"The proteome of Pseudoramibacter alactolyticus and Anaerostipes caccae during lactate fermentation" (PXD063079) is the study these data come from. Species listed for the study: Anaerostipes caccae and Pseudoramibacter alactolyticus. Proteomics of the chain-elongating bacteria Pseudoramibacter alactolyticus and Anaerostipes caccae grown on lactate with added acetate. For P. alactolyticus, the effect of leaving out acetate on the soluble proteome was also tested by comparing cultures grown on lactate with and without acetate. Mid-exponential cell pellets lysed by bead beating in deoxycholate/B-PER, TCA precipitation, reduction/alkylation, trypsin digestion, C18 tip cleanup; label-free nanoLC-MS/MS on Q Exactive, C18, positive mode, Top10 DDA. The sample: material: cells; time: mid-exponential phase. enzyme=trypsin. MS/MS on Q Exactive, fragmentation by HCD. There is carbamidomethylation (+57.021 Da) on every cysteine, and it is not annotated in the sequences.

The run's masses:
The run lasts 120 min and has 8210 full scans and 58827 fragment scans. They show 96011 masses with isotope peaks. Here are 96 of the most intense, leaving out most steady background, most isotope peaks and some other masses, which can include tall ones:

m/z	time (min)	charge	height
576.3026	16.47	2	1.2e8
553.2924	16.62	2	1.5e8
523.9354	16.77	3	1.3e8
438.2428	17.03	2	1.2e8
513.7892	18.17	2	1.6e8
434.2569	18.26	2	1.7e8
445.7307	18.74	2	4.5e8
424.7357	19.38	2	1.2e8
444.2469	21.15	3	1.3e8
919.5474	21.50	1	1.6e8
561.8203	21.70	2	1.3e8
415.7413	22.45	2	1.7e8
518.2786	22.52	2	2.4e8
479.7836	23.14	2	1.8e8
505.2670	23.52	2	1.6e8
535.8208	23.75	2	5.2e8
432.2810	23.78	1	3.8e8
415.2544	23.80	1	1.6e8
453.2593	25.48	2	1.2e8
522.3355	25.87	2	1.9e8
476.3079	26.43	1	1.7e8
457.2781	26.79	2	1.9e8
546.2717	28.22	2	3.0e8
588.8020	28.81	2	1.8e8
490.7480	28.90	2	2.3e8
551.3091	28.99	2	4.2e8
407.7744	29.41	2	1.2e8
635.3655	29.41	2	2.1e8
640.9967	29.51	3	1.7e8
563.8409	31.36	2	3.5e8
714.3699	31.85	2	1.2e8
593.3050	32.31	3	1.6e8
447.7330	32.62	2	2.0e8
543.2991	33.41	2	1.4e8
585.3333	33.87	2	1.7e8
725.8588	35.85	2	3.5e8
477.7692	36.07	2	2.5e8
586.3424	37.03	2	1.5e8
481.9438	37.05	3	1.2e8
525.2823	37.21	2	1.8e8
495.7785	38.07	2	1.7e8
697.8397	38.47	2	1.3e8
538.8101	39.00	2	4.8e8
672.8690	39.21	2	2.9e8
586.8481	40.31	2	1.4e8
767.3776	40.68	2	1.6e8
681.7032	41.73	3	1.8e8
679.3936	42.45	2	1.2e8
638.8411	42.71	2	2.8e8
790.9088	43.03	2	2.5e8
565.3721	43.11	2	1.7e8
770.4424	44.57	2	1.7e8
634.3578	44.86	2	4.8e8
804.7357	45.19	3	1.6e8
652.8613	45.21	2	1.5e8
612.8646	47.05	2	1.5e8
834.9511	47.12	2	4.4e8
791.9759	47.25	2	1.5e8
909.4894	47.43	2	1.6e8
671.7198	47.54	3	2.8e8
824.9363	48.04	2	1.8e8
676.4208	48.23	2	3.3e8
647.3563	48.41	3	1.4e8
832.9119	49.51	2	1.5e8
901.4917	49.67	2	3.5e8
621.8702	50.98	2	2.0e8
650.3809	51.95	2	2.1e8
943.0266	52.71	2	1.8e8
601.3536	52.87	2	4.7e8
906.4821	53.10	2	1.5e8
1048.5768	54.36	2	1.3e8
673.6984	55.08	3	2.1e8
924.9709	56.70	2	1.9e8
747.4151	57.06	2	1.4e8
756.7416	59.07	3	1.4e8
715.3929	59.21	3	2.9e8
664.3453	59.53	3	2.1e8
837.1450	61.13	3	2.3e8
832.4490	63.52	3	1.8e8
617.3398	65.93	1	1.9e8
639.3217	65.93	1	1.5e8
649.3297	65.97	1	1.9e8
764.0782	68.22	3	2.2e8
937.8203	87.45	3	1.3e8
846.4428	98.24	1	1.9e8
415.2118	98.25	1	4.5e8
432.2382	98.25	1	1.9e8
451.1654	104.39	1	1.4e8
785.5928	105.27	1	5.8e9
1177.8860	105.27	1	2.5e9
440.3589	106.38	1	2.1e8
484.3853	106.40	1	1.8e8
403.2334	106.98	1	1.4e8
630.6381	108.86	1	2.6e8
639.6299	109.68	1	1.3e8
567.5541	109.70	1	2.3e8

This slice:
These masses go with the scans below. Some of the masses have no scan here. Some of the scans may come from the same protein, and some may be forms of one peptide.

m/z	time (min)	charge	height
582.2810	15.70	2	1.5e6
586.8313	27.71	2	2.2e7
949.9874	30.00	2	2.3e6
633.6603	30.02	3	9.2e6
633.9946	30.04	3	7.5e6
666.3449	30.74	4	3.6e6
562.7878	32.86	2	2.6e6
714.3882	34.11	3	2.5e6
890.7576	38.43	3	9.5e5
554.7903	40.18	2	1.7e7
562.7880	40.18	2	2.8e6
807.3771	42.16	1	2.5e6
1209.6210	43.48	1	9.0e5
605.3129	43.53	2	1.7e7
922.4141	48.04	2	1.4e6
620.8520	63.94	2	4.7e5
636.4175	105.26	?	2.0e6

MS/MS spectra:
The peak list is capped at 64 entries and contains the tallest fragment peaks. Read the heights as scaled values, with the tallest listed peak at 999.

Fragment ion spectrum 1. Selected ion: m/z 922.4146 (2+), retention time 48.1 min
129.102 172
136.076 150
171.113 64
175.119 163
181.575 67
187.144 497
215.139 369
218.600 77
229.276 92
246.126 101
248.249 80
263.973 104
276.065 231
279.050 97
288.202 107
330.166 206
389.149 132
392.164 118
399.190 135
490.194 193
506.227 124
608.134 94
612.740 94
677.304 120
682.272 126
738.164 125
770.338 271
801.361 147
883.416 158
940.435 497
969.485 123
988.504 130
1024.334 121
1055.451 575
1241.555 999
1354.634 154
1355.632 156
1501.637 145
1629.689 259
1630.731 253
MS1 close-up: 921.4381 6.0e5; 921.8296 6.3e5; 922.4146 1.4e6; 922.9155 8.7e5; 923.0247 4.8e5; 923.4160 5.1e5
Matched peaks:
ion	m/z
y1 +R	175.119
y4 +SED	506.227
y6 +TY	770.338
y7 +L	883.416
y8 +G	940.435
y9 +N[Deamidated]	1055.451
y10 +W	1241.555
y11 +I	1354.634
y13 +DC	1629.689
b2 +TI	215.139
b3 +D	330.166
b4 +C	490.194
a2	187.144
int(GL)	171.113
int(DC)	276.065
int(IDC)	389.149
immonium Y	136.076
y11 isotope	1355.632
Best match: TIDCIWN[Deamidated]GLTYSEDR
Conf.: 0.99
Not ruled out: -
Protein: ABC transporter, substrate-binding protein, family 3 (ANACAC_00134, B0M9G6, Anaerostipes caccae)

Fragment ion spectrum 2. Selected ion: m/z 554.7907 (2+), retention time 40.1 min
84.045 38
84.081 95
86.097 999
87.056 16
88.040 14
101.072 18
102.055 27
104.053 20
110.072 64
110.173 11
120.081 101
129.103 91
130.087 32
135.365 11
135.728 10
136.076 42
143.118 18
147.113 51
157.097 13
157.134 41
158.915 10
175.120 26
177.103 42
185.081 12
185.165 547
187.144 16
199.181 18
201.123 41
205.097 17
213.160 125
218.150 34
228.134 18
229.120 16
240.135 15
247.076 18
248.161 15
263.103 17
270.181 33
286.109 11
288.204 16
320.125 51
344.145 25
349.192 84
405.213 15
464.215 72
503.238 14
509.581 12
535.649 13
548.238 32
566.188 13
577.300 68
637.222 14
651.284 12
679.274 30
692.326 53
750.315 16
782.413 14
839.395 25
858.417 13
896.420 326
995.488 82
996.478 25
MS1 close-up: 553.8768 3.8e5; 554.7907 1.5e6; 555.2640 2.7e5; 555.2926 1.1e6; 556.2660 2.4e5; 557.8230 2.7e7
Matched peaks:
ion	m/z
y1 +K	147.113
y2 +A	218.150
y3 +M	349.192
y4 +D	464.215
y5 +I	577.300
y6 +D	692.326
y7 +F	839.395
y8 +G	896.420
y9 +V	995.488
b2 +IV	213.160
b3 +G	270.181
y1-H2O	129.103
y1-NH3	130.087
y2-NH3	201.123
a2	185.165
int(VG)	157.097
int(GF-CO)	177.103
int(GF)	205.097
int(DI)	229.120
int(DM)	247.076
int(FD)	263.103
int(GFD)	320.125
int(DID)	344.145
immonium K-NH3	84.081
immonium L/I	86.097
immonium D	88.040
immonium M	104.053
immonium F	120.081
Best match: IVGFDIDMAK
Conf.: 0.99
Not ruled out: -
Protein: ABC transporter, substrate-binding protein, family 3 (ANACAC_00134, B0M9G6, Anaerostipes caccae)

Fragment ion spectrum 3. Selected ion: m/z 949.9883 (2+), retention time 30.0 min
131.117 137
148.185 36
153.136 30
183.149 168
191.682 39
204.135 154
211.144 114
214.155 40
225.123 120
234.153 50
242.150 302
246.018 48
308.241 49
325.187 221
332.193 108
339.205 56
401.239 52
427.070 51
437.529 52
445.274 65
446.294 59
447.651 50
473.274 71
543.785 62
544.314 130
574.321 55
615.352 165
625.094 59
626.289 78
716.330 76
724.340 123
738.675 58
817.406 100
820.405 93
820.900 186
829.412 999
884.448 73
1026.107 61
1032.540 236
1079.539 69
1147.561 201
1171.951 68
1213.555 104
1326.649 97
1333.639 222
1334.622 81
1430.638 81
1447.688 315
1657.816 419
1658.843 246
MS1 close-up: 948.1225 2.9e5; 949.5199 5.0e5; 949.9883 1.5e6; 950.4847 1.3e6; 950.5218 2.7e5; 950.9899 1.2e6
Matched peaks:
ion	m/z
y2 +GK	204.135
y3 +Q	332.193
y4 +L	445.274
y5 +E	574.321
y7 +DQ	817.406
y9 +SK	1032.540
y10 +D	1147.561
y11 +W	1333.639
y12 +N	1447.688
y12++	724.340
y14 +PI	1657.816
y14++	829.412
b2 +LQ	242.150
b3 +P	339.205
y14-H2O++	820.405
y14-NH3++	820.900
y15-H2O++	884.448
b2-NH3	225.123
a2	214.155
int(PI-CO)	183.149
int(PI)	211.144
int(PIN)	325.187
Best match: LQPINWDSKDQELQGK
Conf.: 0.99
Not ruled out: -
Protein: ABC transporter, substrate-binding protein, family 3 (ANACAC_00134, B0M9G6, Anaerostipes caccae)

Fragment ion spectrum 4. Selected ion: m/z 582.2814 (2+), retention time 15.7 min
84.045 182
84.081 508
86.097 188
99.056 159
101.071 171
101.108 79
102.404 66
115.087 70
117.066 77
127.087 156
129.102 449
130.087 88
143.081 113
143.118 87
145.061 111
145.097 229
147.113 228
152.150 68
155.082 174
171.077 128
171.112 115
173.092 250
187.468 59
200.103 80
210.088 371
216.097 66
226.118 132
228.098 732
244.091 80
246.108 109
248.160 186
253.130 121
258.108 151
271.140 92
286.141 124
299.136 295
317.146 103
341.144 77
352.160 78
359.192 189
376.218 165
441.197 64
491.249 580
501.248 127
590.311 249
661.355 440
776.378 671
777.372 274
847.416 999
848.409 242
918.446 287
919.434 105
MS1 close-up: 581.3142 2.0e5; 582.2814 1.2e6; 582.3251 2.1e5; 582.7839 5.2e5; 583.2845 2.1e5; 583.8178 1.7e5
Matched peaks:
ion	m/z
y1 +K	147.113
y2 +T	248.160
y3 +Q	376.218
y4 +D	491.249
y5 +V	590.311
y6 +A	661.355
y7 +D	776.378
y8 +A	847.416
y9 +A	918.446
b2 +GS	145.061
b3 +T	246.108
b4 +A	317.146
y1-H2O	129.102
y1-NH3	130.087
y3-NH3	359.192
y10-H2O++	501.248
b3-H2O	228.098
b4-H2O	299.136
a2	117.066
int(AA-CO)	115.087
int(AA)	143.081
int(AV-CO)	143.118
int(TA-CO)	145.097
int(TA-H2O)	155.082
int(AV)	171.112
int(TA)	173.092
int(DQ-CO)	216.097
int(DQ)	244.091
int(AAD)	258.108
int(DAV)	286.141
immonium Q-NH3	84.045
immonium K-NH3	84.081
immonium Q	101.071
immonium K	101.108
Best match: GSTAADAVDQTK
Conf.: 0.99
Not ruled out: -
Protein: ABC transporter, substrate-binding protein, family 3 (ANACAC_00134, B0M9G6, Anaerostipes caccae)

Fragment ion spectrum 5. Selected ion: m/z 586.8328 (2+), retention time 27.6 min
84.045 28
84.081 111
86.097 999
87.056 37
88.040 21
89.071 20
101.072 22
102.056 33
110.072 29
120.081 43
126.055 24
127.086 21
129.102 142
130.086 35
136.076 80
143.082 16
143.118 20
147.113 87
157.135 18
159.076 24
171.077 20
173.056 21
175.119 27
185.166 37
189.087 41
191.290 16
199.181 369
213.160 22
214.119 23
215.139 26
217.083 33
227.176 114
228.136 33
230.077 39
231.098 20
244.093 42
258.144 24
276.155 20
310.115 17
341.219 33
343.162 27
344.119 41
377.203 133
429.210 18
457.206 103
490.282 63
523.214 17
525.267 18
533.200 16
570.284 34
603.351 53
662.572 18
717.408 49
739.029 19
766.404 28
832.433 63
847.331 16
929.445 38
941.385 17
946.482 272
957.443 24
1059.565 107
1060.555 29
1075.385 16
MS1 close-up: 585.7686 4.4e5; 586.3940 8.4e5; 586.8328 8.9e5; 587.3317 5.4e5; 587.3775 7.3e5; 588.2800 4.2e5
Matched peaks:
ion	m/z
y1 +K	147.113
y2 +E	276.155
y3 +T	377.203
y4 +I	490.282
y6 +NL	717.408
y7 +D	832.433
y8 +N	946.482
y9 +L	1059.565
b2 +IL	227.176
b3 +N	341.219
b5 +DN	570.284
y1-H2O	129.102
y1-NH3	130.086
y2-H2O	258.144
y8-NH3	929.445
a2	199.181
int(IT)	215.139
int(LN)	228.136
int(ND)	230.077
int(TE)	231.098
int(LND)	343.162
int(NDN)	344.119
int(LNDN)	457.206
immonium E-H2O	84.045
immonium K-NH3	84.081
immonium L/I	86.097
immonium N	87.056
immonium D	88.040
immonium E	102.056
Best match: ILNDNLITEK
Conf.: 0.99
Not ruled out: -
Protein: ABC transporter, substrate-binding protein, family 3 (ANACAC_00134, B0M9G6, Anaerostipes caccae)

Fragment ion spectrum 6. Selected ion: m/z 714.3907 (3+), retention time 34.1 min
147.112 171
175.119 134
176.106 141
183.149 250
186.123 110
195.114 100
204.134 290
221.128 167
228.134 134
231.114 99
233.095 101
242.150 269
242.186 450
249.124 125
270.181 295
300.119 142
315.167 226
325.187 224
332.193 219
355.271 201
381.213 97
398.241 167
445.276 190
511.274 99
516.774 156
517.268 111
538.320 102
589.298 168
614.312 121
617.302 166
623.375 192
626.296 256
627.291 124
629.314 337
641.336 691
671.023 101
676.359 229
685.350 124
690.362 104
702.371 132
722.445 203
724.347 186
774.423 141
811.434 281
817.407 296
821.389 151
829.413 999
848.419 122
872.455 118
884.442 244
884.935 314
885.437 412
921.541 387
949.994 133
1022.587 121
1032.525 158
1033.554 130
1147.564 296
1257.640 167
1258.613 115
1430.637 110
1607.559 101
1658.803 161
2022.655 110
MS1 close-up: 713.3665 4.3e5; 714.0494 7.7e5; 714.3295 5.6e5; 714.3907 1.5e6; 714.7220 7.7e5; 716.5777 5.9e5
Matched peaks:
ion	m/z
y1 +K	147.112
y2 +G	204.134
y3 +Q	332.193
y4 +L	445.276
y6 +QE	702.371
y7 +D	817.407
y9 +SK	1032.525
y9++	516.774
y10 +D	1147.564
y12++ +NW	724.347
y14++ +PI	829.413
y16++ +LQ	949.994
y17+++ +K	676.359
b2 +LK	242.186
b3 +L	355.271
y2-H2O	186.123
y3-NH3	315.167
y6-NH3	685.350
y12-NH3	1430.637
y15-H2O++	884.442
y15-NH3++	884.935
int(PIN)	325.187
int(PINWD)	626.296
y15-NH3++ isotope	885.437
Best match: LKLQPINWDSKDQELQGK as its M+1 isotope
Conf.: 0.99
Not ruled out: -
Protein: ABC transporter, substrate-binding protein, family 3 (ANACAC_00134, B0M9G6, Anaerostipes caccae)

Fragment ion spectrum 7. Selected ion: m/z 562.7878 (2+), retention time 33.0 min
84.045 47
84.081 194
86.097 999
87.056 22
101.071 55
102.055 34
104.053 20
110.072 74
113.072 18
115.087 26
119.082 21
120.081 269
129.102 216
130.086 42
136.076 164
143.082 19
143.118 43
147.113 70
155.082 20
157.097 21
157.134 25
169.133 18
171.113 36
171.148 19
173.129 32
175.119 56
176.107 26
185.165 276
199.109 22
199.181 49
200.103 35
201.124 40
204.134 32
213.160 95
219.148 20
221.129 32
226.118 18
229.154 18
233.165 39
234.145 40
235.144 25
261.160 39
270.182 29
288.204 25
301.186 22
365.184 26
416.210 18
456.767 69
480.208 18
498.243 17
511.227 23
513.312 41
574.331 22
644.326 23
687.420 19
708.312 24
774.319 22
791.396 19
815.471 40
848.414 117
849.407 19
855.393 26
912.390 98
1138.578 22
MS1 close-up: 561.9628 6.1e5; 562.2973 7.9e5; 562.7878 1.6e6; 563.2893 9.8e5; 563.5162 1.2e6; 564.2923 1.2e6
Against scan 2, the neutral mass is about 15.99 Da heavier. Recurring here: scan 2's b2, b3 and y1. Moved by the same mass: scan 2's y3 to 365.184, y4 to 480.208, y6 to 708.312, y7 to 855.393.
Matched peaks:
ion	m/z
y1 +K	147.113
y3 +M[Oxidation]A	365.184
y4 +D	480.208
y6 +DI	708.312
y7 +F	855.393
b2 +IV	213.160
b3 +G	270.182
y1-H2O	129.102
y1-NH3	130.086
y2-NH3	201.124
y3-CH4SO	301.186
y6-CH4SO	644.326
y7-CH4SO	791.396
y8-CH4SO	848.414
a2	185.165
int(VG)	157.097
immonium K-NH3	84.081
immonium L/I	86.097
immonium M	104.053
immonium F	120.081
Best match: IVGFDIDM[Oxidation]AK
Conf.: 0.99
Not ruled out: -
Protein: ABC transporter, substrate-binding protein, family 3 (ANACAC_00134, B0M9G6, Anaerostipes caccae)

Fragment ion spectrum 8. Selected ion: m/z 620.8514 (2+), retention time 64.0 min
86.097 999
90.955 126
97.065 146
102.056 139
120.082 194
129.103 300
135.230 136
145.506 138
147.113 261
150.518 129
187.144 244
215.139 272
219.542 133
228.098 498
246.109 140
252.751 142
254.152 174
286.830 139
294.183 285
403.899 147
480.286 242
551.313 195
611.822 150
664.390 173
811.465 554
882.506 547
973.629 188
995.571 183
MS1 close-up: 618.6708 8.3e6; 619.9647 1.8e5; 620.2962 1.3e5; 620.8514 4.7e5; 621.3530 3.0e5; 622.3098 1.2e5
Matched peaks:
ion	m/z
y1 +K	147.113
y2 +F	294.183
y4 +SV	480.286
y5 +A	551.313
y6 +L	664.390
y7 +F	811.465
y8 +A	882.506
b3 +GST	246.109
y1-H2O	129.103
b3-H2O	228.098
int(TL-CO)	187.144
int(TL)	215.139
immonium L/I	86.097
immonium F	120.082
Best match: GSTLAFLASVFK
Conf.: 0.99
Not ruled out: -
Protein: tetrahydrofolate synthase (folC, B0MBL9, Anaerostipes caccae)

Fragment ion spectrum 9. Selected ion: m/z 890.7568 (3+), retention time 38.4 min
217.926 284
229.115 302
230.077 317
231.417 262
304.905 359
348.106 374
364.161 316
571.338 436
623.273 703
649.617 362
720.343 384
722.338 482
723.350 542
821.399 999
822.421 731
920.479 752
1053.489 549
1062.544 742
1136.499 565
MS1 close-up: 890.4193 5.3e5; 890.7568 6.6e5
Matched peaks: -
Best match: no peptide assigned

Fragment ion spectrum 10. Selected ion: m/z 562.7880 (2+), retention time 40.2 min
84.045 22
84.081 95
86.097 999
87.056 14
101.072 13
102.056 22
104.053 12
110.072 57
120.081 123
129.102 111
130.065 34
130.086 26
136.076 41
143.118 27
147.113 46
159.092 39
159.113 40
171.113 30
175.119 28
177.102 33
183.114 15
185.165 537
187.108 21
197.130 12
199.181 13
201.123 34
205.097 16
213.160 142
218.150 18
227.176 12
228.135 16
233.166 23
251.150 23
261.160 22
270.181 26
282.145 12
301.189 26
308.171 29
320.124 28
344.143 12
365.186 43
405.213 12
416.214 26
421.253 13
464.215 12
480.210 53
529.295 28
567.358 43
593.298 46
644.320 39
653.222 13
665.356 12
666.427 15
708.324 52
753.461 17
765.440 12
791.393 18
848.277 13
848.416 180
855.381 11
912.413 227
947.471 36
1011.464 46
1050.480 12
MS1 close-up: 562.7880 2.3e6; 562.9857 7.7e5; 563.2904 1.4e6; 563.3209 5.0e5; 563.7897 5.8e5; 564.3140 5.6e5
The same precursor as scan 7, but 7 min later. The peaks in common include scan 7's b2, b3, y1, y3, y4, y6 and y7.
Matched peaks:
ion	m/z
y1 +K	147.113
y2 +A	218.150
y3 +M[Oxidation]	365.186
y4 +D	480.210
y5 +I	593.298
y6 +D	708.324
y7 +F	855.381
y8 +G	912.413
b2 +IV	213.160
b3 +G	270.181
y1-H2O	129.102
y1-NH3	130.086
y2-NH3	201.123
y3-CH4SO	301.189
y4-CH4SO	416.214
y5-CH4SO	529.295
y7-CH4SO	791.393
y8-CH4SO	848.416
a2	185.165
int(GF-CO)	177.102
int(GF)	205.097
int(GFD)	320.124
int(DID)	344.143
immonium K-NH3	84.081
immonium L/I	86.097
immonium M	104.053
immonium F	120.081
Best match: IVGFDIDM[Oxidation]AK
Conf.: 0.99
Not ruled out: -
Protein: ABC transporter, substrate-binding protein, family 3 (ANACAC_00134, B0M9G6, Anaerostipes caccae)

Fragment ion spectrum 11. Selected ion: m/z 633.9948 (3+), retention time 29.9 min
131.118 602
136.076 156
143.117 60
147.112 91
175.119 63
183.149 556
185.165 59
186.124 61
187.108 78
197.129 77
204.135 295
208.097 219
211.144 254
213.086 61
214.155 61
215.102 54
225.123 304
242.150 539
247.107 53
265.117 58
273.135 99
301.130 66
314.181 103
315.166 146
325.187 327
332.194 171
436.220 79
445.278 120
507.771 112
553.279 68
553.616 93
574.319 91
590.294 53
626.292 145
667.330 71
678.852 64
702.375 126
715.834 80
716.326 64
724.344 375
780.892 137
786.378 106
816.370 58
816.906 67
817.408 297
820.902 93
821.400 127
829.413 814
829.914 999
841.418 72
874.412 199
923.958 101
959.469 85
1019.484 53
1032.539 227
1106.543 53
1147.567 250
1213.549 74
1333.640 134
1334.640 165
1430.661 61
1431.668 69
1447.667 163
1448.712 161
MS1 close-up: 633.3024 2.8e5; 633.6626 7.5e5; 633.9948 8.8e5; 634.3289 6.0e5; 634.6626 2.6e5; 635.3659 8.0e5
Matched peaks:
ion	m/z
y1 +K	147.112
y2 +G	204.135
y3 +Q	332.194
y4 +L	445.278
y5 +E	574.319
y6 +Q	702.375
y7 +D	817.408
y9 +SK	1032.539
y10 +D	1147.567
y11 +W	1333.640
y11++	667.330
y12 +N	1447.667
y12++	724.344
y13++ +I	780.892
y14++ +P	829.413
y14+++	553.279
b2 +LQ	242.150
y2-H2O	186.124
y2-NH3	187.108
y3-H2O	314.181
y3-NH3	315.166
y9-H2O++	507.771
y12-NH3	1430.661
y12-NH3++	715.834
y14-NH3++	820.902
b2-NH3	225.123
b10-H2O++	590.294
a2	214.155
int(PI-CO)	183.149
int(PI)	211.144
int(NW-CO)	273.135
int(NW)	301.130
int(PIN)	325.187
int(PINWD)	626.292
y14+++ isotope	553.616
y14-NH3++ isotope	821.400
y14++ isotope	829.914
y11 isotope	1334.640
y12-NH3 isotope	1431.668
Best match: LQPINWDSKDQELQGK as its M+1 isotope
Conf.: 0.99
Not ruled out: -
Protein: ABC transporter, substrate-binding protein, family 3 (ANACAC_00134, B0M9G6, Anaerostipes caccae)

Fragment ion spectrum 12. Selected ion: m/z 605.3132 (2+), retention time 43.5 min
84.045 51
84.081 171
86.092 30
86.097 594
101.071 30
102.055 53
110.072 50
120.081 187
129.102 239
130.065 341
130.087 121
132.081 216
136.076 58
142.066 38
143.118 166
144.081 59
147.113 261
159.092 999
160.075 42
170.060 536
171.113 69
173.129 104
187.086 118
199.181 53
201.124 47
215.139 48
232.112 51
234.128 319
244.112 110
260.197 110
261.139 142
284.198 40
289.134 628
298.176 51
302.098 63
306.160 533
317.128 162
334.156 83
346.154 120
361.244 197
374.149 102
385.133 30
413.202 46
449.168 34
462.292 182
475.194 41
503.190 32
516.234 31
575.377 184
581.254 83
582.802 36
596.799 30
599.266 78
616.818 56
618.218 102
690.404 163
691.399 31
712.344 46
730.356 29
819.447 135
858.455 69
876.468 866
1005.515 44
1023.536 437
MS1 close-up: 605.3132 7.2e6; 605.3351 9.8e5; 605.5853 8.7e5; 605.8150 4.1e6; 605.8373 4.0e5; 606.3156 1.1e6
Matched peaks:
ion	m/z
y1 +K	147.113
y2 +I	260.197
y3 +T	361.244
y4 +T	462.292
y5 +L	575.377
y6 +D	690.404
y7 +E	819.447
y8 +G	876.468
y9 +F	1023.536
b2 +WF	334.156
y1-H2O	129.102
y1-NH3	130.087
y8-H2O	858.455
a2	306.160
parent-NH3++	596.799
int(LT)	215.139
int(GED)	302.098
int(FGED)	449.168
immonium E-H2O	84.045
immonium K-NH3	84.081
immonium L/I	86.097
immonium E	102.055
immonium F	120.081
immonium W	159.092
Best match: WFGEDLTTIK
Conf.: 0.99
Not ruled out: -
Protein: ABC transporter, substrate-binding protein, family 3 (ANACAC_00134, B0M9G6, Anaerostipes caccae)

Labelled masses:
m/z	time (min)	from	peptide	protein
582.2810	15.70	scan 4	GSTAADAVDQTK	ABC transporter, substrate-binding protein, family 3 (B0M9G6)
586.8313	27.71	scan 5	ILNDNLITEK	ABC transporter, substrate-binding protein, family 3 (B0M9G6)
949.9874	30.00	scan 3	LQPINWDSKDQELQGK	ABC transporter, substrate-binding protein, family 3 (B0M9G6)
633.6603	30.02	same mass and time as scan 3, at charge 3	LQPINWDSKDQELQGK	ABC transporter, substrate-binding protein, family 3 (B0M9G6)
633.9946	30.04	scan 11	LQPINWDSKDQELQGK as its M+1 isotope	ABC transporter, substrate-binding protein, family 3 (B0M9G6)
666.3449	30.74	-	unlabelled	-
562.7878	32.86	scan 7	IVGFDIDM[Oxidation]AK	ABC transporter, substrate-binding protein, family 3 (B0M9G6)
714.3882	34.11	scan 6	LKLQPINWDSKDQELQGK as its M+1 isotope	ABC transporter, substrate-binding protein, family 3 (B0M9G6)
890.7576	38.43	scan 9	unlabelled	-
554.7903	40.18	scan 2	IVGFDIDMAK	ABC transporter, substrate-binding protein, family 3 (B0M9G6)
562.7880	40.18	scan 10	IVGFDIDM[Oxidation]AK	ABC transporter, substrate-binding protein, family 3 (B0M9G6)
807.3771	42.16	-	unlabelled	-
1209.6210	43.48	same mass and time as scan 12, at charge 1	WFGEDLTTIK	ABC transporter, substrate-binding protein, family 3 (B0M9G6)
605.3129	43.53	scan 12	WFGEDLTTIK	ABC transporter, substrate-binding protein, family 3 (B0M9G6)
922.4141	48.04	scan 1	TIDCIWN[Deamidated]GLTYSEDR	ABC transporter, substrate-binding protein, family 3 (B0M9G6)
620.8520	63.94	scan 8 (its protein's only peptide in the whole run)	GSTLAFLASVFK	folC (rests on one peptide)
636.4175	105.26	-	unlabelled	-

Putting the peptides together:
- Scans 1, 2, 3, 4, 5, 6, 7, 10, 11 and 12: 7 peptides of ABC transporter, substrate-binding protein, family 3 (ANACAC_00134, B0M9G6, Anaerostipes caccae). These scans cover residues 65-74, 84-116, 157-168, 215-224 and 260-269 of its 269 residues.